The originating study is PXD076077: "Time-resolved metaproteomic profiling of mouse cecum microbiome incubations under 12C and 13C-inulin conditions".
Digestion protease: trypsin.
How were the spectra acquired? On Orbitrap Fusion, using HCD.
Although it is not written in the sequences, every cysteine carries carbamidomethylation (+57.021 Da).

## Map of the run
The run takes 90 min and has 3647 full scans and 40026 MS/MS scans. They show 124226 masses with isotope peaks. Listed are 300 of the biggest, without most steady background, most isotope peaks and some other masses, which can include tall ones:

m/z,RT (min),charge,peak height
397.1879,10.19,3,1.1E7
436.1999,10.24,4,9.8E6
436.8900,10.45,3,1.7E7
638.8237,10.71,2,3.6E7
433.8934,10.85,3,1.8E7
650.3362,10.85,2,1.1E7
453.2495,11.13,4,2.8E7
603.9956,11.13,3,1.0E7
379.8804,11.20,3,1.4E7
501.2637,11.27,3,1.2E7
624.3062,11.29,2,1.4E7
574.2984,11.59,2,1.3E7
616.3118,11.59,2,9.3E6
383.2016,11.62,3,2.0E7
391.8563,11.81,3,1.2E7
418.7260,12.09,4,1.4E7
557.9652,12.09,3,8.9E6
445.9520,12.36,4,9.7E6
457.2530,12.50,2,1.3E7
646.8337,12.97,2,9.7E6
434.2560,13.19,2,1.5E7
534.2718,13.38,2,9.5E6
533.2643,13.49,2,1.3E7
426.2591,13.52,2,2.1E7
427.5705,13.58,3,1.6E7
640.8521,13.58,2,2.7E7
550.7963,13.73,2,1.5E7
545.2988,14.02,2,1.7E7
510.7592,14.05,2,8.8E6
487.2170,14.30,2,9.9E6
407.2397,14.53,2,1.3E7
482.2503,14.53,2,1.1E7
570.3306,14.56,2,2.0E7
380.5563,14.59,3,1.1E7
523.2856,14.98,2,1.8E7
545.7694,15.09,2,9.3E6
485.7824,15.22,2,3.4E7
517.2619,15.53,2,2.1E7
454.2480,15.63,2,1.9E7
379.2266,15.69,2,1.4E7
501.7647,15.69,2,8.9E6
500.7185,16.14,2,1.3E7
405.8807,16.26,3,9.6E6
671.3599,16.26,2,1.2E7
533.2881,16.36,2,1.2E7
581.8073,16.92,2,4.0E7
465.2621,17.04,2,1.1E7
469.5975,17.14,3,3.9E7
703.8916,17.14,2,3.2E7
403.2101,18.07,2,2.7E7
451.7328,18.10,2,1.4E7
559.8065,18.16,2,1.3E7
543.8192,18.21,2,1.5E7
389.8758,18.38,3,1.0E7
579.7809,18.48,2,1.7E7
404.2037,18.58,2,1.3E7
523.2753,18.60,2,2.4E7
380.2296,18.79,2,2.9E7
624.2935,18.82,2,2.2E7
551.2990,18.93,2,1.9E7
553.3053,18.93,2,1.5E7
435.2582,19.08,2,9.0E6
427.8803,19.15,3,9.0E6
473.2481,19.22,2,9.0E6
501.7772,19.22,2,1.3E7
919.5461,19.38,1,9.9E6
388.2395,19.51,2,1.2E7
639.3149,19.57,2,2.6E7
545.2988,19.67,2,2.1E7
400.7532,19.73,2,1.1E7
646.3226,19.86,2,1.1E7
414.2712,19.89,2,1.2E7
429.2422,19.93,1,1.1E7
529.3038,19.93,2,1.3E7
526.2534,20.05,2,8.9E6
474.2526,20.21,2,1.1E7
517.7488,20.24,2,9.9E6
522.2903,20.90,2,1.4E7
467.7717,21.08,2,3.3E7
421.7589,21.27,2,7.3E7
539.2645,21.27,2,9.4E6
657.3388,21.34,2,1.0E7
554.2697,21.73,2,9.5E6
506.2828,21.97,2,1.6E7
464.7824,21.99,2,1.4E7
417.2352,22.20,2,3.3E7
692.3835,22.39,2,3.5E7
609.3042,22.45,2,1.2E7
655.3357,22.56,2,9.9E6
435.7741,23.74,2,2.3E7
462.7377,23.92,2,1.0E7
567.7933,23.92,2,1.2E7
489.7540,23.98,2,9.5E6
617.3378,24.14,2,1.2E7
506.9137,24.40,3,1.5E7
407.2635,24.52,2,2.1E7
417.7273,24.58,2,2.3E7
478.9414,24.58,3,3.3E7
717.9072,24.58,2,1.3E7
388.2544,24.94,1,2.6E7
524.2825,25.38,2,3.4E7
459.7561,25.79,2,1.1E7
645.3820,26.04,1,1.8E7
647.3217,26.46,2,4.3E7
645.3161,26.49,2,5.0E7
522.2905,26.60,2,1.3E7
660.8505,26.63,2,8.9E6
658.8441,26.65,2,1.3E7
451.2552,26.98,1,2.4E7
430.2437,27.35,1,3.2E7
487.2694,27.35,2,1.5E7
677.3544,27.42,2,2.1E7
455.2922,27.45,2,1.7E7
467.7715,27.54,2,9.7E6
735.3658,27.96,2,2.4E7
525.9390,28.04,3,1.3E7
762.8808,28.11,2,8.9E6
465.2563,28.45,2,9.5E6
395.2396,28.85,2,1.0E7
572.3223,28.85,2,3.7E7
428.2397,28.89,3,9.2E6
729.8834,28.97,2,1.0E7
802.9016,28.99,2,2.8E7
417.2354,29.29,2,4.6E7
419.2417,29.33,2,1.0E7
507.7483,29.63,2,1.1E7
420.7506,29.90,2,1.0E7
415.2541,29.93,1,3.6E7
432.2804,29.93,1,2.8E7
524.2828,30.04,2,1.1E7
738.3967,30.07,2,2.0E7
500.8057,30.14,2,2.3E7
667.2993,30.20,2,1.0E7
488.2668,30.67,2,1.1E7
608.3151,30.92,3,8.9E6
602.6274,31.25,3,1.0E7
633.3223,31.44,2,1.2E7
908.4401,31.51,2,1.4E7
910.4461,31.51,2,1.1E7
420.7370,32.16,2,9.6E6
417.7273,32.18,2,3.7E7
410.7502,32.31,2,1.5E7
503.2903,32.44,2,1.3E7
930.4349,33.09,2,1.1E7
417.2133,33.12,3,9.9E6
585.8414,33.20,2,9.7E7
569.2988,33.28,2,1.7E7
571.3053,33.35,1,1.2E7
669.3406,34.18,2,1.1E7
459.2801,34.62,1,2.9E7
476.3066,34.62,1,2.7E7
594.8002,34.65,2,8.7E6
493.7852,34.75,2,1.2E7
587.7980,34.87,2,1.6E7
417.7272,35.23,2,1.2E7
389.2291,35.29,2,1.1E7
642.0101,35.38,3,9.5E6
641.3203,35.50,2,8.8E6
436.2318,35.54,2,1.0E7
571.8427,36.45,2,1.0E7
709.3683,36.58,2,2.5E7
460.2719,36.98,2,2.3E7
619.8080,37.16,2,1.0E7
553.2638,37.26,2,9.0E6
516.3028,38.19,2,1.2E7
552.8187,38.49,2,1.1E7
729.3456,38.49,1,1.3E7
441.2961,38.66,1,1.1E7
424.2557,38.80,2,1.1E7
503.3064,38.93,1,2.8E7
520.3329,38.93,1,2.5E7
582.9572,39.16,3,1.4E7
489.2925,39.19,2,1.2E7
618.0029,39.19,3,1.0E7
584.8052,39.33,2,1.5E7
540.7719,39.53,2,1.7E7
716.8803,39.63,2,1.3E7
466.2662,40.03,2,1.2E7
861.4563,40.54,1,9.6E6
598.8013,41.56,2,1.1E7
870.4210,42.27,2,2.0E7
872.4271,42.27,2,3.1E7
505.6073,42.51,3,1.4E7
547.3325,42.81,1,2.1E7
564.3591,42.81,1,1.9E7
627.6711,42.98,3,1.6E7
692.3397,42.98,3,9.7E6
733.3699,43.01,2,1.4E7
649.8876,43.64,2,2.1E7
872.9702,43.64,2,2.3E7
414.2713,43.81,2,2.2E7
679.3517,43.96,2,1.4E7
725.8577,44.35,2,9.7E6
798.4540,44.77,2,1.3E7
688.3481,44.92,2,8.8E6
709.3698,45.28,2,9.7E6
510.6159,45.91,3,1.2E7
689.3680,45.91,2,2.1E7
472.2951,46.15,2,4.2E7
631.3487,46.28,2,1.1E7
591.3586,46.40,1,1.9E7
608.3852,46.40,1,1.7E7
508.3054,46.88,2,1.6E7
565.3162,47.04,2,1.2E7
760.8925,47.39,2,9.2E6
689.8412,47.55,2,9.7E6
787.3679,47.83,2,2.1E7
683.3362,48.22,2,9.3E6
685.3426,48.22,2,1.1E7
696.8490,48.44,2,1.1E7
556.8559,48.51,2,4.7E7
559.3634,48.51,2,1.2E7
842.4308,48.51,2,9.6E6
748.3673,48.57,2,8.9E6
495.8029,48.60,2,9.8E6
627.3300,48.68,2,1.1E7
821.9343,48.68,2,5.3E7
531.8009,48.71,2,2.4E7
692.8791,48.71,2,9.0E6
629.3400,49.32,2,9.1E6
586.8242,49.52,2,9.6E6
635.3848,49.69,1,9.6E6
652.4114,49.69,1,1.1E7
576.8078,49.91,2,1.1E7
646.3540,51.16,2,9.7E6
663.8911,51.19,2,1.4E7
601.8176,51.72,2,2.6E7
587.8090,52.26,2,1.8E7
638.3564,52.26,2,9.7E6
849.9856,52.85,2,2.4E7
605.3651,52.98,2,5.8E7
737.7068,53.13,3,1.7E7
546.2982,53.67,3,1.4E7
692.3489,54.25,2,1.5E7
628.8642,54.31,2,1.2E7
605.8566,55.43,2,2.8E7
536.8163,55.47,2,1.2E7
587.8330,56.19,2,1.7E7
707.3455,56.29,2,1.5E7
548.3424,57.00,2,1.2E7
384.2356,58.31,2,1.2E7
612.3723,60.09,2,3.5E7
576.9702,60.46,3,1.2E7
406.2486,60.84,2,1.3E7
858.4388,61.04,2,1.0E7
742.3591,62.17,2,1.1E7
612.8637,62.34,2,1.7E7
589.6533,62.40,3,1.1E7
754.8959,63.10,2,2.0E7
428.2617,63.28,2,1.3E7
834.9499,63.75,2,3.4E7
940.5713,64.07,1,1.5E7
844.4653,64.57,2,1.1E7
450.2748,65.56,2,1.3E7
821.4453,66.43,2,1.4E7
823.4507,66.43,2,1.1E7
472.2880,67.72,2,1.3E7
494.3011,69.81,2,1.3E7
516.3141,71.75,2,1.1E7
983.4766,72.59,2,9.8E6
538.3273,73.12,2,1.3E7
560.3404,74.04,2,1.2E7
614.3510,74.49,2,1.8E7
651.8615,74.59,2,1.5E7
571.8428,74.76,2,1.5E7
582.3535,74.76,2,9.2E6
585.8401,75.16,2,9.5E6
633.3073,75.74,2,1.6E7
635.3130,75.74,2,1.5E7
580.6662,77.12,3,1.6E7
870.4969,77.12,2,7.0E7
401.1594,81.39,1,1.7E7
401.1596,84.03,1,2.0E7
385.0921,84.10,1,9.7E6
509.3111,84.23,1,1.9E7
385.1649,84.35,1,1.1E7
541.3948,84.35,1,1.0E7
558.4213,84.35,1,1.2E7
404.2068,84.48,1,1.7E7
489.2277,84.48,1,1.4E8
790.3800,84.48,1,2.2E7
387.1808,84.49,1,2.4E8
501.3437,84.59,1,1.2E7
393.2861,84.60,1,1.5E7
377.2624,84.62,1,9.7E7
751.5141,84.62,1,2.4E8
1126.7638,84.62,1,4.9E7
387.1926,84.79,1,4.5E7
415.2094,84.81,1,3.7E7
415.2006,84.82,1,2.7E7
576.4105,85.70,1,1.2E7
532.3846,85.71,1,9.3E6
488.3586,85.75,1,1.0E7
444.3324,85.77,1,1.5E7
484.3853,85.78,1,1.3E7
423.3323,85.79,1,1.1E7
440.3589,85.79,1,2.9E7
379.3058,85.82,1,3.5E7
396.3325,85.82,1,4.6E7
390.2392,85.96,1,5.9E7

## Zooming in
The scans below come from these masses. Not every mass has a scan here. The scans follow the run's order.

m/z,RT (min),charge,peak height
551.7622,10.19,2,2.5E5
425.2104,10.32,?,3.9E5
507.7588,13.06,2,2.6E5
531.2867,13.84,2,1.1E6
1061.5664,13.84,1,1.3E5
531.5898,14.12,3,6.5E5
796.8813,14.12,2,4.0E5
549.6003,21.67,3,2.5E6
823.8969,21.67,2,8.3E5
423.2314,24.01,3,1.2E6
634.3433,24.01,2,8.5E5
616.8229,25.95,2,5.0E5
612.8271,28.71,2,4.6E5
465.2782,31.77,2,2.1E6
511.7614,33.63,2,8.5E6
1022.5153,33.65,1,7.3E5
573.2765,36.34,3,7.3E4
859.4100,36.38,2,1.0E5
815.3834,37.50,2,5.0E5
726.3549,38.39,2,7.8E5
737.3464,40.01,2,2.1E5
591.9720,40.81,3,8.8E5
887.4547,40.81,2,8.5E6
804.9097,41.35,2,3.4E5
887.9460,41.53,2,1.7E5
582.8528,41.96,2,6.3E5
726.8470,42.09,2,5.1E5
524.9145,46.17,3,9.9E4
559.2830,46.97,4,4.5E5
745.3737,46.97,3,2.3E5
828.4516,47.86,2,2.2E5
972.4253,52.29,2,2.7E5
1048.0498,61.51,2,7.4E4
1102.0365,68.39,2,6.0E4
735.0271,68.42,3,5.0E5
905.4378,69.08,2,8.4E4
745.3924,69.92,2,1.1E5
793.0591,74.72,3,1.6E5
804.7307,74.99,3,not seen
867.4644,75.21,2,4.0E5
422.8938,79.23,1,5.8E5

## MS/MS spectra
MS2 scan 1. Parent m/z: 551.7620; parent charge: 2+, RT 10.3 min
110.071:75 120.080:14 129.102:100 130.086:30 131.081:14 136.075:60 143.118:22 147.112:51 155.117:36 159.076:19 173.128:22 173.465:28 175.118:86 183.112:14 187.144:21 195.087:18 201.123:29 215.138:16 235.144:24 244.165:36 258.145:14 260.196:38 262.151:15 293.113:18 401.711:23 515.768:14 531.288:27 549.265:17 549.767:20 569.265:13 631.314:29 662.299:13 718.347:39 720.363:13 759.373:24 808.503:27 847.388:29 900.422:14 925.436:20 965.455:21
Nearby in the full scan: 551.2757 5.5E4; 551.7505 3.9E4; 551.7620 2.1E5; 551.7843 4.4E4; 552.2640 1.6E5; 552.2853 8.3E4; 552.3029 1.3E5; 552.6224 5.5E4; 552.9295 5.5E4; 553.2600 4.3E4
Potential peptides:
1. HGVSPDEAYK, probable
Fragment matches:
ion	m/z
imm(H)	110.07
y_1-H2O	129.10
y_1-NH3	130.09
imm(Y)	136.08
y_1	147.11
b_2	195.09
y_9	965.46

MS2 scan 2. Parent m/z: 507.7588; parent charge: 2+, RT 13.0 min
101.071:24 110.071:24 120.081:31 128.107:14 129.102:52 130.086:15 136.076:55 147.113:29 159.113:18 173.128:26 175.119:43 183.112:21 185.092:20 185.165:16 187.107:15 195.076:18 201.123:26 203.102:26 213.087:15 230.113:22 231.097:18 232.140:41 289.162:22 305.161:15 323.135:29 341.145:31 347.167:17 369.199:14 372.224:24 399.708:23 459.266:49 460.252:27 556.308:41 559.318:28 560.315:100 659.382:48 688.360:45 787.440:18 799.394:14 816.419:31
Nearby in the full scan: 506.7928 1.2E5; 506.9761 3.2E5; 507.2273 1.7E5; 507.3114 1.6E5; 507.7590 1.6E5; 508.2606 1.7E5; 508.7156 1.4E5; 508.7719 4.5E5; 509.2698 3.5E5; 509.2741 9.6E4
Potential peptides:
1. ETDLPSPQK, probable
Fragment matches:
ion	m/z
imm(Q)	101.07
y_1-H2O	129.10
y_1-NH3	130.09
y_1	147.11
a_2	203.10
b_2-H2O	213.09
b_2	231.10
y_3	372.22
y_5	556.31

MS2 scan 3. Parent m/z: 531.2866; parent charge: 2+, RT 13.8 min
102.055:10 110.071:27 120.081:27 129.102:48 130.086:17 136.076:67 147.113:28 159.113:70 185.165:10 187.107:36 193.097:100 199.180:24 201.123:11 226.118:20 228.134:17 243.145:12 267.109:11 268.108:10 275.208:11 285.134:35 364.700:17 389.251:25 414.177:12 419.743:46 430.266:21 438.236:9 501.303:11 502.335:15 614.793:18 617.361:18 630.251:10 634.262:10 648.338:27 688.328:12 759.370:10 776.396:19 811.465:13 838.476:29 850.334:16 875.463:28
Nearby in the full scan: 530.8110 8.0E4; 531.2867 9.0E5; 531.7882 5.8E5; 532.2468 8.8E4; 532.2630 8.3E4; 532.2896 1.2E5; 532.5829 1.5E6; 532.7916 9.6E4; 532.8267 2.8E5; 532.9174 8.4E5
Potential peptides:
1. SVVQM(+15.99)APSVK, confident
Fragment matches:
ion	m/z
y_1-H2O	129.10
y_1-NH3	130.09
y_1	147.11
a_2	159.11
b_2	187.11
y_4	430.27
y_8++	438.24
y_5	501.30
y_6	648.34
y_7-NH3	759.37
y_7	776.40
y_8-CH4SO	811.47
y_8	875.46

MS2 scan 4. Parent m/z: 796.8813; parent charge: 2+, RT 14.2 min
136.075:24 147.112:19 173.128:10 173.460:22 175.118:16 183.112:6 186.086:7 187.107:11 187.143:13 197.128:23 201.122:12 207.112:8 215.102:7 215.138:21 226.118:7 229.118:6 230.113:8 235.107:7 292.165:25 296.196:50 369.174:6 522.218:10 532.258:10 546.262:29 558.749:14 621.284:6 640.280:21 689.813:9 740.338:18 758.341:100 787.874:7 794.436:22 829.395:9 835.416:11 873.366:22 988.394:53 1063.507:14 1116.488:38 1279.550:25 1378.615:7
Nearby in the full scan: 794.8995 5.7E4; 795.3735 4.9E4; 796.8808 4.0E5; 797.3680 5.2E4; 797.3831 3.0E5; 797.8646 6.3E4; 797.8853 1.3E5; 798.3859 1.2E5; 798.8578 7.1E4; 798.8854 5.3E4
Potential peptides:
1. ITVYKDDPDAENGR, confident
Fragment matches:
ion	m/z
imm(Y)	136.08
internal-TV-CO	173.13
y_1	175.12
internal-TV-H2O	183.11
a_2	187.14
b_2-H2O	197.13
internal-TV	201.12
b_2	215.14
internal-YK	292.17
b_3-H2O	296.20
internal-YKDD	522.22
y_5	546.26
y_10++	558.75
y_11++	640.28
y_12++	689.81
y_13++	740.34
y_7	758.34
precursor-H2O++	787.87
b_7	835.42
y_8	873.37
y_9	988.39
y_10	1116.49
y_11	1279.55
y_12	1378.62

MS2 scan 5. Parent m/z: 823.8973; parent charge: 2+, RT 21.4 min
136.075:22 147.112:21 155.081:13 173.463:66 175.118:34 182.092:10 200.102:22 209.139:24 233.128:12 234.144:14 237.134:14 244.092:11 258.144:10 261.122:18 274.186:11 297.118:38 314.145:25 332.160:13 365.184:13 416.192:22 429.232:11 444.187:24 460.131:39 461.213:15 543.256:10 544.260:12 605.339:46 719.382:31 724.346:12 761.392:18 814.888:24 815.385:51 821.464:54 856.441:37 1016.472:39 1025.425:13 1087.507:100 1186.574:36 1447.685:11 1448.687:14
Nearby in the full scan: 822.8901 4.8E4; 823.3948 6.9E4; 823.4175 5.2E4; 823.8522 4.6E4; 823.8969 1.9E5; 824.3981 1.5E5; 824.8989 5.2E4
Potential peptides:
1. QANFVACHNPAYVR, confident
Fragment matches:
ion	m/z
imm(Y)	136.08
y_1	175.12
b_2-H2O	182.09
b_2	200.10
y_2	274.19
b_3-NH3	297.12
b_3	314.15
internal-PAY	332.16
b_4-NH3	444.19
b_4	461.21
b_5-NH3	543.26
y_9++	544.26
y_5	605.34
y_6	719.38
y_12++	724.35
precursor-H2O++	814.89
precursor-NH3++	815.39
y_7	856.44
y_8	1016.47
b_9-NH3	1025.43
y_9	1087.51
y_10	1186.57
y_12	1447.69
y_12 iso1	1448.69

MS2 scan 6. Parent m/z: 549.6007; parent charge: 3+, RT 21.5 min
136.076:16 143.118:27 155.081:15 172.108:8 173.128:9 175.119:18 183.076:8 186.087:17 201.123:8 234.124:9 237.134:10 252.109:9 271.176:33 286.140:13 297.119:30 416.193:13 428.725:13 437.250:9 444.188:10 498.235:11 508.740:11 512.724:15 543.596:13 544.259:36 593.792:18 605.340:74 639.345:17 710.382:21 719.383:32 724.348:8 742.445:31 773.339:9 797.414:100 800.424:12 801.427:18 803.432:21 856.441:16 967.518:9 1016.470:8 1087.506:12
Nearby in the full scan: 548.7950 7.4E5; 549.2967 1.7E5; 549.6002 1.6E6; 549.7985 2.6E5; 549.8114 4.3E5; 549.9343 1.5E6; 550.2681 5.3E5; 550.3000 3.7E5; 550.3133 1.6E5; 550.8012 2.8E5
Same neutral mass as scan 5, at another charge and at about the same time. Recurring here: scan 5's y_1, y_5, y_6, y_7, y_8, y_9, y_9++ and y_12++.
Potential peptides:
1. QANFVACHNPAYVR, confident
Fragment matches:
ion	m/z
imm(Y)	136.08
a_2	172.11
y_1	175.12
b_2-NH3	183.08
internal-HN	252.11
b_3-NH3	297.12
y_7++	428.73
y_3	437.25
b_4-NH3	444.19
y_8++	508.74
b_9-H2O++	512.72
precursor-H2O+++	543.60
y_9++	544.26
y_10++	593.79
y_5	605.34
y_6	719.38
y_12++	724.35
b_7-H2O	773.34
y_7	856.44
y_8	1016.47
y_9	1087.51
Likely co-fragmented peptide: GAGISATYTVR (2+), giving b_3 186.09, y_5 639.35, y_6 710.38, y_7 797.41, y_9 967.52

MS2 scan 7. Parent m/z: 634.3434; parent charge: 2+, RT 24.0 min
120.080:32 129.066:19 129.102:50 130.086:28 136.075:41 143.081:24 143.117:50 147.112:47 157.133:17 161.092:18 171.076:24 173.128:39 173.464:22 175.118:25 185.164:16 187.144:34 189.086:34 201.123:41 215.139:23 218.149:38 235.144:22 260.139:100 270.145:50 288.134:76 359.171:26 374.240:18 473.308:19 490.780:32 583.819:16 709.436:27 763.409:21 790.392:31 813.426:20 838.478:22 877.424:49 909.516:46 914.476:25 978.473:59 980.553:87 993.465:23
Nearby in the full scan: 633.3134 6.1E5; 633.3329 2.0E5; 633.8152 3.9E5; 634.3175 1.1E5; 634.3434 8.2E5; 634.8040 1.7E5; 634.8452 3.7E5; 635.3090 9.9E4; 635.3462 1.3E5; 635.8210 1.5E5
Potential peptides:
1. TWAAEHVVGVAK, confident
Fragment matches:
ion	m/z
y_1-H2O	129.10
y_1-NH3	130.09
internal-AA	143.08
y_1	147.11
y_2-NH3	201.12
y_2	218.15
a_2	260.14
b_2	288.13
b_3	359.17
y_4	374.24
y_5	473.31
y_10++	490.78
y_11++	583.82
y_7	709.44
y_8	838.48
y_9	909.52
y_10	980.55

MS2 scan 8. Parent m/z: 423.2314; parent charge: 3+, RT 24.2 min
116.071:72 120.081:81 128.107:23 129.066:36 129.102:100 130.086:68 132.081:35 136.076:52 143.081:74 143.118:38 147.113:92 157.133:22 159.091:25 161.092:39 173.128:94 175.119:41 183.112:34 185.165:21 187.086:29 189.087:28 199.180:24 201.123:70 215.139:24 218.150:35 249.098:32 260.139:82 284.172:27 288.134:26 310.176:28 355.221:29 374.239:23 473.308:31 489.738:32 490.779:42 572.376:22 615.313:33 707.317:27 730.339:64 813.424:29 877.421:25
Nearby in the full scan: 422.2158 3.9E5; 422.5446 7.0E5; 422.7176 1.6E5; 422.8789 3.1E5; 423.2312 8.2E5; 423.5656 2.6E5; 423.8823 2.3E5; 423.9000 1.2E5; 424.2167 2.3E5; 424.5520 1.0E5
The same neutral mass as scan 7, in a different charge state and at about the same time. Shared peaks include scan 7's b_2, y_1, y_2, y_4, y_5 and y_10++.
Potential peptides:
1. TWAAEHVVGVAK, confident
Fragment matches:
ion	m/z
y_1-H2O	129.10
y_1-NH3	130.09
y_1	147.11
imm(W)	159.09
y_2-NH3	201.12
y_2	218.15
a_2	260.14
b_2	288.13
y_7++	355.22
y_4	374.24
y_5	473.31
y_10++	490.78
y_6	572.38

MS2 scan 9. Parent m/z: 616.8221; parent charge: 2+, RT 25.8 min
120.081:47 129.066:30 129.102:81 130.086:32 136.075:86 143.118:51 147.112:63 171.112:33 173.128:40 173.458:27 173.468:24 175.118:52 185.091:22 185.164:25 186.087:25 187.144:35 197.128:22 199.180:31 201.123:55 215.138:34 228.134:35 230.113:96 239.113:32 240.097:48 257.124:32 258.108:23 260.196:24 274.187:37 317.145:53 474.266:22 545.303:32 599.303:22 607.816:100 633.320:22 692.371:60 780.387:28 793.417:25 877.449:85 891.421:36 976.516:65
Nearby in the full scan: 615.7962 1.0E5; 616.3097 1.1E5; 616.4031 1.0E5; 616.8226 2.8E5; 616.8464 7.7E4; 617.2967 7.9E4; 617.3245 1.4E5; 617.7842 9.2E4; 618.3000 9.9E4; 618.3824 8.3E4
Potential peptides:
1. QQVGQFAAEVR, confident
Fragment matches:
ion	m/z
imm(F)	120.08
y_1	175.12
b_2-H2O	239.11
b_2-NH3	240.10
b_2	257.12
y_2	274.19
y_4	474.27
y_5	545.30
precursor-H2O++	607.82
y_6	692.37
y_8	877.45
y_9	976.52

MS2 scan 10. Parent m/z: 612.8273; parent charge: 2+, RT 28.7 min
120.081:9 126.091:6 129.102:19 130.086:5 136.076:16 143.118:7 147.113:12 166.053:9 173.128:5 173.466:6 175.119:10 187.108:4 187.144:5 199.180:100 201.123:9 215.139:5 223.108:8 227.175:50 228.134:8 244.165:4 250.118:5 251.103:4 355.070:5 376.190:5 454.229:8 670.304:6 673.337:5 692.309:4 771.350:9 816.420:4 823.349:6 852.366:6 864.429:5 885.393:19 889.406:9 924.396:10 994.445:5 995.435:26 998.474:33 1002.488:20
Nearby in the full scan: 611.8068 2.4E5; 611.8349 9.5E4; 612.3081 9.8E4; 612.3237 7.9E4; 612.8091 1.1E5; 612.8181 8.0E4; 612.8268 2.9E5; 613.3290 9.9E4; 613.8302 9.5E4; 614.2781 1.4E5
Potential peptides:
1. LIINTTDGSYK, confident
Fragment matches:
ion	m/z
y_1-H2O	129.10
y_1-NH3	130.09
imm(Y)	136.08
y_1	147.11
a_2	199.18
internal-SY-CO	223.11
b_2	227.18
internal-IN	228.13
internal-SY	251.10
y_4	454.23
y_6	670.30
y_7	771.35
y_8	885.39
y_9	998.47

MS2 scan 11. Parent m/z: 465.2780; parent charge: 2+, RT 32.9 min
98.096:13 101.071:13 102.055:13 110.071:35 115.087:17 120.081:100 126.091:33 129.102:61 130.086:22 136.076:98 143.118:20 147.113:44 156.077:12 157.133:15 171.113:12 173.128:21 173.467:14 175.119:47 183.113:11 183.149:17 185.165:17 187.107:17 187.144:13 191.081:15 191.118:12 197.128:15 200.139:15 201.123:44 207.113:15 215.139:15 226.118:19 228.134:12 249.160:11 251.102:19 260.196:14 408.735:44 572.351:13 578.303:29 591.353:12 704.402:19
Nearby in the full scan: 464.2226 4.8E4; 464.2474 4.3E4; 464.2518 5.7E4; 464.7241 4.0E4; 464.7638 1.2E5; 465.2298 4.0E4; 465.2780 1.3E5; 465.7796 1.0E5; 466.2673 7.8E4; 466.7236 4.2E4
Potential peptides:
1. LPQILM(+15.99)AK, probable
Fragment matches:
ion	m/z
imm(Q)	101.07
y_1-H2O	129.10
y_1-NH3	130.09
y_1	147.11
a_2	183.15
y_2-H2O	200.14
y_2-NH3	201.12
y_7++	408.74
y_5	591.35

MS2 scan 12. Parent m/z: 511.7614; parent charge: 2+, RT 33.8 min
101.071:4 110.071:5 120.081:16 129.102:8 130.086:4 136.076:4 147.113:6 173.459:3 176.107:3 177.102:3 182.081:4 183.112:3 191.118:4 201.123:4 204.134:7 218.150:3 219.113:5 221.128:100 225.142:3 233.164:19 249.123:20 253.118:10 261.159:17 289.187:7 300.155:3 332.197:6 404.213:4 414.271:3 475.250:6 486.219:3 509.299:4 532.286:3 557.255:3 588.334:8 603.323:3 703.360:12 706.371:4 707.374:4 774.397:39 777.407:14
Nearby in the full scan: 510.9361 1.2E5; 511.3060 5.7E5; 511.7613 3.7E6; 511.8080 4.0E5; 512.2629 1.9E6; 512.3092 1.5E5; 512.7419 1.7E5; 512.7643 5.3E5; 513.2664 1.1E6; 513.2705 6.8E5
Potential peptides:
1. TFADLADAAK, confident
Fragment matches:
ion	m/z
imm(F)	120.08
y_1-H2O	129.10
y_1-NH3	130.09
y_1	147.11
internal-FA-CO	191.12
y_2-NH3	201.12
y_2	218.15
internal-FA	219.11
a_2	221.13
b_2	249.12
y_3	289.19
internal-ADL	300.16
y_4	404.21
y_5	475.25
y_6	588.33
y_7	703.36
y_8	774.40

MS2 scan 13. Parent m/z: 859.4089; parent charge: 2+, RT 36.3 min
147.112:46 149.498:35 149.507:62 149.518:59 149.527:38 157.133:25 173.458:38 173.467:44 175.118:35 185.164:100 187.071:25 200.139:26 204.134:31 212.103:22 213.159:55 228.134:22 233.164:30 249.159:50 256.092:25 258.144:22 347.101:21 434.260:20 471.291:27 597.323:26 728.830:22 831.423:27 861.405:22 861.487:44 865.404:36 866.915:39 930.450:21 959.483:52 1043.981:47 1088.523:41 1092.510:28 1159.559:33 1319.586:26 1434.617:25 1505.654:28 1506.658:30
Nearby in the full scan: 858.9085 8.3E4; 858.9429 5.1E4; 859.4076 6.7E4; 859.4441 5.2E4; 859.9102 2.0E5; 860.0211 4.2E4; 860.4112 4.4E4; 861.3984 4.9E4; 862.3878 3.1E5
Potential peptides:
1. IVADCAEGAAYYTSVK, confident
Fragment matches:
ion	m/z
y_1	147.11
a_2	185.16
b_2	213.16
internal-ADC	347.10
y_4	434.26
y_5	597.32
y_7	831.42
y_9	959.48
y_10	1088.52
y_11	1159.56
y_12	1319.59
y_13	1434.62
y_14	1505.65
y_14 iso1	1506.66

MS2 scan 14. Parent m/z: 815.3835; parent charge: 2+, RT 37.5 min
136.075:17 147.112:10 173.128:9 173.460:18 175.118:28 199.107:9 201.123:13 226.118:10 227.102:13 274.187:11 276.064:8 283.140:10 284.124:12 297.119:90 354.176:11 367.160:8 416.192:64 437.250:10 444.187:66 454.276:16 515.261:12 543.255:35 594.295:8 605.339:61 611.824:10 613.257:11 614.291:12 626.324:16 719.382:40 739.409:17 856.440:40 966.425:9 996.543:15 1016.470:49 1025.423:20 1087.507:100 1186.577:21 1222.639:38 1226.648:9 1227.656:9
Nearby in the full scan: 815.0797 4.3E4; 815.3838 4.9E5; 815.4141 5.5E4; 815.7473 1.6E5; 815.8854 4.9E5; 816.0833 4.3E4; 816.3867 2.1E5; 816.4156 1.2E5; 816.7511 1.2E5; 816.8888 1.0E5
Compared with scan 5, this peptide measures about 17.03 Da lighter. The peaks in common include that scan's y_1, y_2, y_5, y_6, y_7, y_8, y_9 and y_10. Moved by the same mass: that scan's b_3 to 297.12, b_4 to 444.19.
Potential peptides:
1. (-17.03)-QANFVACHNPAYVR, confident
Fragment matches:
ion	m/z
imm(Y)	136.08
y_1	175.12
y_2	274.19
internal-NPA	283.14
b_3	297.12
a_4	416.19
y_3	437.25
b_4	444.19
a_5	515.26
b_5	543.26
y_5	605.34
b_6	614.29
y_6	719.38
y_7	856.44
y_8	1016.47
b_9	1025.42
y_9	1087.51
y_10	1186.58

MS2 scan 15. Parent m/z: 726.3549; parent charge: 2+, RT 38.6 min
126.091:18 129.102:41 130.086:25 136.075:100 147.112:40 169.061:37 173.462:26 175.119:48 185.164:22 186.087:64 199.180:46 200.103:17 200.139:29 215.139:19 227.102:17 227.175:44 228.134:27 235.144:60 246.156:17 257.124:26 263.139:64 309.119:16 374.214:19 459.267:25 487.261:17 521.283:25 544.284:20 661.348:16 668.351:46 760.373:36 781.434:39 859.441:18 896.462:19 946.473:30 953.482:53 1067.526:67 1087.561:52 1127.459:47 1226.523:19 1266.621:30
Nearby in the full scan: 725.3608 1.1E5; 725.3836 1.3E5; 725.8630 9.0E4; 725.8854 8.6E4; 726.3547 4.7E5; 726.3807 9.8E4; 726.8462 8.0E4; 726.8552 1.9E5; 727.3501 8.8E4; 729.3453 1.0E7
Potential peptides:
1. GQAQNGDIFFQAR, confident
Fragment matches:
ion	m/z
b_2-NH3	169.06
y_1	175.12
b_2	186.09
y_2	246.16
b_3	257.12
y_3	374.21
y_4	521.28
y_5	668.35
y_6	781.43
y_7	896.46
y_8	953.48
y_9	1067.53
y_11	1266.62

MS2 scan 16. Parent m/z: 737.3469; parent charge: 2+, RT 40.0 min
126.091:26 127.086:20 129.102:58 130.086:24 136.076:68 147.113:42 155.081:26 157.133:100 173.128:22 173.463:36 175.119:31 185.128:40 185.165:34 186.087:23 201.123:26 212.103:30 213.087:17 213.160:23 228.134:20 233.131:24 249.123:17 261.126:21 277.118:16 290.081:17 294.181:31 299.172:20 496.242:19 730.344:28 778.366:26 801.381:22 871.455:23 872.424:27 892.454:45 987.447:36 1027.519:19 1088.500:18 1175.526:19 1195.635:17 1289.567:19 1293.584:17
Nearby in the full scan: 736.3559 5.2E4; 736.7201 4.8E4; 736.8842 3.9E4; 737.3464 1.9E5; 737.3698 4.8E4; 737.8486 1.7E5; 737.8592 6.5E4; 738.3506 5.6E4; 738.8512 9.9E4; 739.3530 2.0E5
Potential peptides:
1. AINSTDAASFSDFK, confident
Fragment matches:
ion	m/z
y_1-H2O	129.10
y_1-NH3	130.09
y_1	147.11
a_2	157.13
b_2	185.13
y_2	294.18
b_3	299.17
y_4	496.24
y_6	730.34
y_7	801.38
y_8	872.42
y_9	987.45
y_10	1088.50
y_11	1175.53
y_12	1289.57

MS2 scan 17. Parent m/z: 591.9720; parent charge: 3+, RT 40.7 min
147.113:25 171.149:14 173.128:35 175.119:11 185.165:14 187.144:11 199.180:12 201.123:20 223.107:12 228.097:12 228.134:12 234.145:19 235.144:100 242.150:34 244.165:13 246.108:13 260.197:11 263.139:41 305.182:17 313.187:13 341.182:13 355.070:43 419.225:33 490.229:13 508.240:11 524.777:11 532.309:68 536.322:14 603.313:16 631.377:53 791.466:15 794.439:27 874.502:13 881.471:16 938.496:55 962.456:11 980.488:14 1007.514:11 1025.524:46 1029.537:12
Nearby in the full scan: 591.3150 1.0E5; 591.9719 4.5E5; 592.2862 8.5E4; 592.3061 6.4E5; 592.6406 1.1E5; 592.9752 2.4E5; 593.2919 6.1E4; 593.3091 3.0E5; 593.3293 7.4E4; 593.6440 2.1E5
Potential peptides:
1. VYTGSLQSGSYVLNASK, confident
Fragment matches:
ion	m/z
y_1	147.11
internal-SL-CO	173.13
internal-SL	201.12
internal-TGS-H2O	228.10
internal-LN	228.13
y_2	234.15
a_2	235.14
internal-LQ	242.15
internal-TGS	246.11
b_2	263.14
y_3	305.18
y_4	419.23
b_5-H2O	490.23
b_5	508.24
y_5	532.31
b_6-H2O	603.31
y_6	631.38
y_7	794.44
y_8	881.47
y_9	938.50
b_10-H2O	962.46
y_10-H2O	1007.51
y_10	1025.52

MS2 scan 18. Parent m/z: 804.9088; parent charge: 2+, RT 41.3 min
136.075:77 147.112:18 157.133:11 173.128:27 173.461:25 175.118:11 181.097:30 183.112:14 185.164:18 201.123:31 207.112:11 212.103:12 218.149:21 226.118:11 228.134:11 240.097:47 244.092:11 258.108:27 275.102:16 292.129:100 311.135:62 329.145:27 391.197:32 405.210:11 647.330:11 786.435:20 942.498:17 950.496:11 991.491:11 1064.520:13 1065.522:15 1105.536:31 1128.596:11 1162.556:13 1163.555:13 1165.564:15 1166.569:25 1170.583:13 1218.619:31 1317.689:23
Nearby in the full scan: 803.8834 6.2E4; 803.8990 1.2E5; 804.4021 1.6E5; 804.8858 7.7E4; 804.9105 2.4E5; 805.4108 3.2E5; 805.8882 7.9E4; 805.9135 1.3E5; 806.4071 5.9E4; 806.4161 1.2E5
Potential peptides:
1. EQATTDLKTAVDDAK picked at isotope +3, possible
2. YQLINSDTEDVLAK, unlikely
Another sequence also explains some of the peaks.
Fragment matches, taking the likeliest candidate:
ion	m/z
y_1	147.11
y_2-NH3	201.12
y_2	218.15
b_2-H2O	240.10
b_2	258.11
b_3-H2O	311.14
b_3	329.15

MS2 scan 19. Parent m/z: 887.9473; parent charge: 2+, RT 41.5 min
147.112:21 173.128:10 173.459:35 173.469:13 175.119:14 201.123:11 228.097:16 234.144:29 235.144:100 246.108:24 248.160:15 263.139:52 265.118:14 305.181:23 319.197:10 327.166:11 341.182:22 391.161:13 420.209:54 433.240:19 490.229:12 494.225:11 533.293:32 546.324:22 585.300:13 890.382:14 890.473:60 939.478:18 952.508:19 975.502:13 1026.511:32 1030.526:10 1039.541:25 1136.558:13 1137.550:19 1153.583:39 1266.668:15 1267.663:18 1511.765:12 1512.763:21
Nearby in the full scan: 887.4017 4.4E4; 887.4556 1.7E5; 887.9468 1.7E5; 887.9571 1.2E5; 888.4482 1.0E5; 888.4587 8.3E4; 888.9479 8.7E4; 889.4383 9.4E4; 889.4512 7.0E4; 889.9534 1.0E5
Compared with scan 17, the neutral mass is about 0.99 Da heavier. The peaks in common include that scan's b_2, y_1, y_2 and y_3. Moved by the same mass: scan 17's y_4 to 420.21, y_5 to 533.29, y_9 to 939.48, y_10 to 1026.51.
Potential peptides:
1. VYTGSLQSGSYVLN(+0.98)ASK, confident
Fragment matches:
ion	m/z
y_1	147.11
internal-SL-CO	173.13
internal-SL	201.12
internal-TGS-H2O	228.10
y_2	234.14
a_2	235.14
internal-TGS	246.11
b_2	263.14
internal-YT	265.12
y_3	305.18
y_4	420.21
b_5-H2O	490.23
y_5	533.29
y_9	939.48
y_10	1026.51
y_11-H2O	1136.56
y_11-NH3	1137.55
y_12	1267.66
y_15	1512.76

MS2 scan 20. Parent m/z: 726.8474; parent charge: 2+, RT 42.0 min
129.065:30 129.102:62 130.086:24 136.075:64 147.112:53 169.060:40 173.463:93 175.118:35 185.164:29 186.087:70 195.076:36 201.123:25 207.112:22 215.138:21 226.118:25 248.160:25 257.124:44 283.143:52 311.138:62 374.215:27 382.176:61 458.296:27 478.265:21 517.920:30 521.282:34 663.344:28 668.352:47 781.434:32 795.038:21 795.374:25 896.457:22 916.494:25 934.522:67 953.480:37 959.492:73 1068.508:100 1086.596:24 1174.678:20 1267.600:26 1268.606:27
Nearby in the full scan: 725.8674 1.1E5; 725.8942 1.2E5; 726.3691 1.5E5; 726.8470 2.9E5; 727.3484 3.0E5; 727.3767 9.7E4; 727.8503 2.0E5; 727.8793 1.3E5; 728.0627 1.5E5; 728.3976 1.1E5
Compared with scan 15, the neutral mass is about 0.98 Da heavier. The peaks in common include scan 15's b_3, y_1, y_3, y_4, y_5, y_6, y_7 and y_8. Shifted by that mass: scan 15's y_9 to 1068.51, y_11 to 1267.60.
Potential peptides:
1. GQAQN(+0.98)GDIFFQAR, confident
Fragment matches:
ion	m/z
b_2-NH3	169.06
y_1	175.12
b_2	186.09
b_3	257.12
y_3	374.22
y_4	521.28
y_5	668.35
y_6	781.43
y_7	896.46
y_8	953.48
y_9	1068.51
y_11	1267.60
y_11 iso1	1268.61

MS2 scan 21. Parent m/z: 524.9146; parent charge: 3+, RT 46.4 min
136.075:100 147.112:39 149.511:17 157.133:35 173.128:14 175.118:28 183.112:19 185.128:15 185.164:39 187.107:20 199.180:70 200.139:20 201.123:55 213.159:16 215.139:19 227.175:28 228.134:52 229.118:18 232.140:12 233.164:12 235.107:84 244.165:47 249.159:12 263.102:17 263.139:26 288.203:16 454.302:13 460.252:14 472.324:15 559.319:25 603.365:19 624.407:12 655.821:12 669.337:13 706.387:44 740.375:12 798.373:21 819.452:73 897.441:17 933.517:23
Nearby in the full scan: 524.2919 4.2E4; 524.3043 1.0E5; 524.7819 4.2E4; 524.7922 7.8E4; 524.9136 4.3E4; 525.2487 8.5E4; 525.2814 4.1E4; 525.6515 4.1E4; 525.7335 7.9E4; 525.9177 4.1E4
Potential peptides:
1. DFADNLVEDHEIR, confident
Fragment matches:
ion	m/z
y_1	175.12
a_2	235.11
b_2	263.10
y_2	288.20
y_11++	655.82
y_5	669.34
y_6	798.37
y_7	897.44

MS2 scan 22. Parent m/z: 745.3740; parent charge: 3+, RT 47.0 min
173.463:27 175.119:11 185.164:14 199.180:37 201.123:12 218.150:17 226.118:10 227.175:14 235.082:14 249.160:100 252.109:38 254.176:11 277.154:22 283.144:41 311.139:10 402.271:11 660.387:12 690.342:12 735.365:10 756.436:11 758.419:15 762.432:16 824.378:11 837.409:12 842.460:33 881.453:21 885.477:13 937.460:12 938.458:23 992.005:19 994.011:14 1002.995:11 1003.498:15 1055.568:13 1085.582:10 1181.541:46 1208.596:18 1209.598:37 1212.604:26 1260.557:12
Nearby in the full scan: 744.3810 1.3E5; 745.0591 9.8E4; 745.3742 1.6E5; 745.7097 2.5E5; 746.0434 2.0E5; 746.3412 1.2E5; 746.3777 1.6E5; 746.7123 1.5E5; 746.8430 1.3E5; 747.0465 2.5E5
Potential peptides:
1. NHGYSVSGFSIDKPEVDALAK, probable
Fragment matches:
ion	m/z
y_2-NH3	201.12
y_2	218.15
b_2-NH3	235.08
b_2	252.11
y_4	402.27
y_8	842.46
y_19++	992.01
y_10	1085.58

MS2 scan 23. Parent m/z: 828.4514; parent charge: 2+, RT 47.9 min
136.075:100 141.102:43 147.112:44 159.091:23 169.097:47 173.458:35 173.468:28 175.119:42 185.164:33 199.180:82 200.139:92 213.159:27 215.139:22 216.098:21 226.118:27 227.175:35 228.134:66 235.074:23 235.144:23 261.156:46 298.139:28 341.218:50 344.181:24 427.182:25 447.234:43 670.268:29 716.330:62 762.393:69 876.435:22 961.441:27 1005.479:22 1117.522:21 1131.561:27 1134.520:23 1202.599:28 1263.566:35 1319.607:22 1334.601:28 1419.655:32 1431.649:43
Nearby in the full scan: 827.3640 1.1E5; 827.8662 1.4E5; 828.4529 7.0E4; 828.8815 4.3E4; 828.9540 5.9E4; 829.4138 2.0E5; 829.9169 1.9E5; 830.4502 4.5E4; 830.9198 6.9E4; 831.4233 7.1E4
Potential peptides:
1. NIILAANQAAALSEEK, probable
Fragment matches:
ion	m/z
y_1	147.11
a_2	200.14
b_2	228.13
b_3	341.22
y_11	1131.56
y_12	1202.60

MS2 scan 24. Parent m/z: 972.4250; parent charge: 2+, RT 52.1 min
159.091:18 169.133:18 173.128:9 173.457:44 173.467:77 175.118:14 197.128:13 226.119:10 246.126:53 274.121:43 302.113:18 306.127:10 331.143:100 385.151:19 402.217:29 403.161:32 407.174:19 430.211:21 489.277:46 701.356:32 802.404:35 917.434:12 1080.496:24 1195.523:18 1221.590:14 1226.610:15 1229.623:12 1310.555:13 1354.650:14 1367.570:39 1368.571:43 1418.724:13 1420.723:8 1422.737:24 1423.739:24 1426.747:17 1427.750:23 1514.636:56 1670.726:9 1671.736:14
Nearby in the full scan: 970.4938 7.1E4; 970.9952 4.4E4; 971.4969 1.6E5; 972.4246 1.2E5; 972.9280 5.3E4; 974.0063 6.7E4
Potential peptides:
1. CLGVFGDDYDTPDGTGVR, confident
Fragment matches:
ion	m/z
y_1	175.12
a_2	246.13
b_2	274.12
b_3	331.14
a_4	402.22
b_4	430.21
y_5	489.28
y_7	701.36
y_8	802.40
y_9	917.43
y_10	1080.50
y_11	1195.52
y_12	1310.56
y_13	1367.57
y_13 iso1	1368.57
y_14	1514.64
y_16	1670.73
y_16 iso1	1671.74

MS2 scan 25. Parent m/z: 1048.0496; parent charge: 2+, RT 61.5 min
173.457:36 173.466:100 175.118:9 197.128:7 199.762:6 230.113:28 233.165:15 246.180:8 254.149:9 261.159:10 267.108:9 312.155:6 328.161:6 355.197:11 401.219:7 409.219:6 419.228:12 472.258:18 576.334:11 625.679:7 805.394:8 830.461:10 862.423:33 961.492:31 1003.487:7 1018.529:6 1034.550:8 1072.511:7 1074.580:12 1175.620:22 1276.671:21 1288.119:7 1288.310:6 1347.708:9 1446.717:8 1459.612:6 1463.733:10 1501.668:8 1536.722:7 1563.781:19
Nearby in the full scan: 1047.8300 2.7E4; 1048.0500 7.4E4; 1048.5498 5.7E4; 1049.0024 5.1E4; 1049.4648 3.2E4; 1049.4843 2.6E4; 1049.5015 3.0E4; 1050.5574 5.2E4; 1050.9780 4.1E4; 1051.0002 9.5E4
Potential peptides:
1. FLGTLTDATTIVGGGDSTAAVK, confident
Fragment matches:
ion	m/z
a_2	233.17
y_2	246.18
b_2	261.16
b_4-H2O	401.22
b_4	419.23
y_6	576.33
y_10	862.42
y_11	961.49
y_12	1074.58
y_13	1175.62
y_14	1276.67
b_14	1347.71
y_17	1563.78

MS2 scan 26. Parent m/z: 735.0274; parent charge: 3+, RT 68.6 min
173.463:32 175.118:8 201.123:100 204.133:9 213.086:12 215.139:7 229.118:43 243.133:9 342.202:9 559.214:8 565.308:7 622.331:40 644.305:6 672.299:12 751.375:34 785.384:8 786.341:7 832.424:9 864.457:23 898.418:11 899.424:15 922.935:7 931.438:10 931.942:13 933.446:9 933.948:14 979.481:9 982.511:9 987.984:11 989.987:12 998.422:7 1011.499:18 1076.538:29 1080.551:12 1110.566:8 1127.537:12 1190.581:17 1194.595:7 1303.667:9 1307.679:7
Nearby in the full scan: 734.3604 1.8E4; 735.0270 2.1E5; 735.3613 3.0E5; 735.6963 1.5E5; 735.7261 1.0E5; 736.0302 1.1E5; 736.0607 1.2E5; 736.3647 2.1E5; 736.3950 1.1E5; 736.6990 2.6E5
Potential peptides:
1. DLIEEYHLNPDLEGYNLR, confident
Fragment matches:
ion	m/z
y_1	175.12
a_2	201.12
internal-PD	213.09
internal-IE-CO	215.14
b_2	229.12
internal-IE	243.13
b_3	342.20
internal-EEYH	559.21
y_4	565.31
y_5	622.33
y_6	751.38
y_7	864.46
y_15-NH3++	922.94
y_15++	931.44
y_15++ iso1	931.94
y_8	979.48
y_16++	987.98
y_9	1076.54
b_9	1127.54
y_10	1190.58
y_11	1303.67

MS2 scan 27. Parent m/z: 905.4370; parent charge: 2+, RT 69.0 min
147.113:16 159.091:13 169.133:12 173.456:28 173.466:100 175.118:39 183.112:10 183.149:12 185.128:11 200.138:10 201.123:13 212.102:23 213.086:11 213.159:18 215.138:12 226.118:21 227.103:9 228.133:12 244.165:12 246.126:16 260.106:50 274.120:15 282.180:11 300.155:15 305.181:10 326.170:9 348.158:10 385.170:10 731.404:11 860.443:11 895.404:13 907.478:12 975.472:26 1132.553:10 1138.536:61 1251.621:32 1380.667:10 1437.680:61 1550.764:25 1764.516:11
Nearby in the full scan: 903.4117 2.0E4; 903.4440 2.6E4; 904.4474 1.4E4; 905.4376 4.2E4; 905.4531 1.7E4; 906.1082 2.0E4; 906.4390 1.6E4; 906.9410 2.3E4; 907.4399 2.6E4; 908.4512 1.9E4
Potential peptides:
1. VCIGEIYDEATAEAIR, confident
Fragment matches:
ion	m/z
y_1	175.12
internal-AI	185.13
internal-CI-CO	246.13
b_2	260.11
internal-CI	274.12
internal-IGE	300.16
y_7	731.40
y_8	860.44
y_9	975.47
y_10	1138.54
y_11	1251.62
y_12	1380.67
y_13	1437.68
y_14	1550.76

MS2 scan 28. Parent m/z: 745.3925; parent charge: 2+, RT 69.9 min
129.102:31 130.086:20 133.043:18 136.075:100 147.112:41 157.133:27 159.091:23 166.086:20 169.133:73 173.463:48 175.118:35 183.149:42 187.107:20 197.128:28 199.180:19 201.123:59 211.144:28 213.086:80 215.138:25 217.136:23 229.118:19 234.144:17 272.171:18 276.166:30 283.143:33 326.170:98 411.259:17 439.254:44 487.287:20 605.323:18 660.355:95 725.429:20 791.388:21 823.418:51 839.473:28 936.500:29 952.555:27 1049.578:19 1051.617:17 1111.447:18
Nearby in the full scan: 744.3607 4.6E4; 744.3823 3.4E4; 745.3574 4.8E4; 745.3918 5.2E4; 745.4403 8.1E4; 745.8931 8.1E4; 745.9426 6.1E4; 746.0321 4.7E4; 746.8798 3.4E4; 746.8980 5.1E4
Potential peptides:
1. DLPDILYPTLDSK, confident
Fragment matches:
ion	m/z
y_1-H2O	129.10
y_1-NH3	130.09
imm(Y)	136.08
y_1	147.11
a_2	201.12
b_2	229.12
y_2	234.14
b_3	326.17
internal-LPDI	439.25
internal-ILYP	487.29
y_6	660.36
y_7	823.42
y_8	936.50
y_9	1049.58

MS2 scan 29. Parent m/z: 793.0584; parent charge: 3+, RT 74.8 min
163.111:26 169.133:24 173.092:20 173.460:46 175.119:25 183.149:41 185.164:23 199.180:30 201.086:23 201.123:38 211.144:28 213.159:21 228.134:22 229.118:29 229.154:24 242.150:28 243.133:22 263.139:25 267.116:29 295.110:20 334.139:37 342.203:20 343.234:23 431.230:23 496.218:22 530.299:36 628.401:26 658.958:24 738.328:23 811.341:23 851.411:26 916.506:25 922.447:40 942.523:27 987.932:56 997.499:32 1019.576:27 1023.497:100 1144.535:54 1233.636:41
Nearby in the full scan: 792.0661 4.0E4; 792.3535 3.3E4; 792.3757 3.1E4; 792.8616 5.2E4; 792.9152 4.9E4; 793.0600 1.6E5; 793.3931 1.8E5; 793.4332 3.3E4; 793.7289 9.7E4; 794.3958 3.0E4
Potential peptides:
1. KLTYTQFDM(+15.99)PLTAIEDFAEK, probable
Fragment matches:
ion	m/z
internal-DFA	334.14
b_3	343.23
y_6	738.33
y_7	851.41
y_8	922.45
b_8	997.50
y_9	1023.50
b_9	1144.54
y_11	1233.64

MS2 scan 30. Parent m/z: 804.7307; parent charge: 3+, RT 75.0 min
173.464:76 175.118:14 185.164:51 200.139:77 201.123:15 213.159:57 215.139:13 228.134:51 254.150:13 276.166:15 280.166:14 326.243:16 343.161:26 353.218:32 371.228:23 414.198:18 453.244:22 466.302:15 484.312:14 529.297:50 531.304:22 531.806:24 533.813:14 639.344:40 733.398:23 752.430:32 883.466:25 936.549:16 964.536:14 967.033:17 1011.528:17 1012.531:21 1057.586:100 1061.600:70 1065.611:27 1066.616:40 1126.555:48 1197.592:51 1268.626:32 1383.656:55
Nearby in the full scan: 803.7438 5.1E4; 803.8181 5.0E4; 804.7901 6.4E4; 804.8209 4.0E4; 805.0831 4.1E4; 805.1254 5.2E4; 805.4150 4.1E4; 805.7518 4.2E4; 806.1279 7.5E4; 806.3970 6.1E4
Potential peptides: unknown

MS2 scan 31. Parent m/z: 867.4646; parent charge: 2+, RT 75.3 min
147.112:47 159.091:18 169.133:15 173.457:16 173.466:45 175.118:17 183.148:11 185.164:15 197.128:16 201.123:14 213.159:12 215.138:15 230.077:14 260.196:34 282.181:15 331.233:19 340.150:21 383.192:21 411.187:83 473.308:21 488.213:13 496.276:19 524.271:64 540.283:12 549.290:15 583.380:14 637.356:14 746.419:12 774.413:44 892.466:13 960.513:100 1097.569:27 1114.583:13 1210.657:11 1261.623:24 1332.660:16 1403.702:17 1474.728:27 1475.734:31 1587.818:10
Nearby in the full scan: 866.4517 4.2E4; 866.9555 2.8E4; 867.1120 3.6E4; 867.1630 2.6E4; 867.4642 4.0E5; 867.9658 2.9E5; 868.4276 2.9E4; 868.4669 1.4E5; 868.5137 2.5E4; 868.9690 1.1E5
Potential peptides:
1. (-17.03)-QLDALLHPQFDAAALK, confident
Fragment matches:
ion	m/z
y_1	147.11
a_2	197.13
y_2	260.20
y_3	331.23
b_3	340.15
a_4	383.19
b_4	411.19
y_5	473.31
internal-PQFD	488.21
a_5	496.28
b_5	524.27
y_10-H2O++	540.28
y_10++	549.29
b_6	637.36
a_7	746.42
b_7	774.41
y_9	960.51
y_10	1097.57
y_11	1210.66
b_11	1261.62
b_12	1332.66
b_13	1403.70
b_14	1474.73
b_14 iso1	1475.73
b_15	1587.82

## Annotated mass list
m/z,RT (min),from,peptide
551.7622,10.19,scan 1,HGVSPDEAYK
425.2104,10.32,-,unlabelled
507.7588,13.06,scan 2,ETDLPSPQK
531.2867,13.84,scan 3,SVVQM(+15.99)APSVK
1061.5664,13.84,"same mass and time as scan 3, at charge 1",SVVQM(+15.99)APSVK
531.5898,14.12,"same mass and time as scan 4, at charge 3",ITVYKDDPDAENGR
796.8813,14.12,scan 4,ITVYKDDPDAENGR
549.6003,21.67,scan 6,QANFVACHNPAYVR
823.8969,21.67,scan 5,QANFVACHNPAYVR
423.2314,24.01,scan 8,TWAAEHVVGVAK
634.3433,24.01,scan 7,TWAAEHVVGVAK
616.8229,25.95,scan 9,QQVGQFAAEVR
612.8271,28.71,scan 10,LIINTTDGSYK
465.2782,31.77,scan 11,LPQILM(+15.99)AK
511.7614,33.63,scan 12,TFADLADAAK
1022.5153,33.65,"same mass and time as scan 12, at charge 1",TFADLADAAK
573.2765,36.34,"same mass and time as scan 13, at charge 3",IVADCAEGAAYYTSVK
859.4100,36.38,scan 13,IVADCAEGAAYYTSVK
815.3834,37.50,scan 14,(-17.03)-QANFVACHNPAYVR
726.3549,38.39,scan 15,GQAQNGDIFFQAR
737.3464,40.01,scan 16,AINSTDAASFSDFK
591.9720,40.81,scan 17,VYTGSLQSGSYVLNASK
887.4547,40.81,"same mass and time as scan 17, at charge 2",VYTGSLQSGSYVLNASK
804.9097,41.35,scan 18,EQATTDLKTAVDDAK picked at isotope +3 (only a guess)
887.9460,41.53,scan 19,VYTGSLQSGSYVLN(+0.98)ASK
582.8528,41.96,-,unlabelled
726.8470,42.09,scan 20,GQAQN(+0.98)GDIFFQAR
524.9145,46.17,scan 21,DFADNLVEDHEIR
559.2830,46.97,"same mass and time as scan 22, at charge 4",NHGYSVSGFSIDKPEVDALAK
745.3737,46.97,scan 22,NHGYSVSGFSIDKPEVDALAK
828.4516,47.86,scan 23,NIILAANQAAALSEEK
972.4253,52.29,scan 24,CLGVFGDDYDTPDGTGVR
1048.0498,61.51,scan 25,FLGTLTDATTIVGGGDSTAAVK
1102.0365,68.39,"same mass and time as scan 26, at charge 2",DLIEEYHLNPDLEGYNLR
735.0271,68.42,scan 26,DLIEEYHLNPDLEGYNLR
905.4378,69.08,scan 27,VCIGEIYDEATAEAIR
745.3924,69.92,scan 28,DLPDILYPTLDSK
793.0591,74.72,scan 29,KLTYTQFDM(+15.99)PLTAIEDFAEK
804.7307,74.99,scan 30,unlabelled
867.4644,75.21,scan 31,(-17.03)-QLDALLHPQFDAAALK
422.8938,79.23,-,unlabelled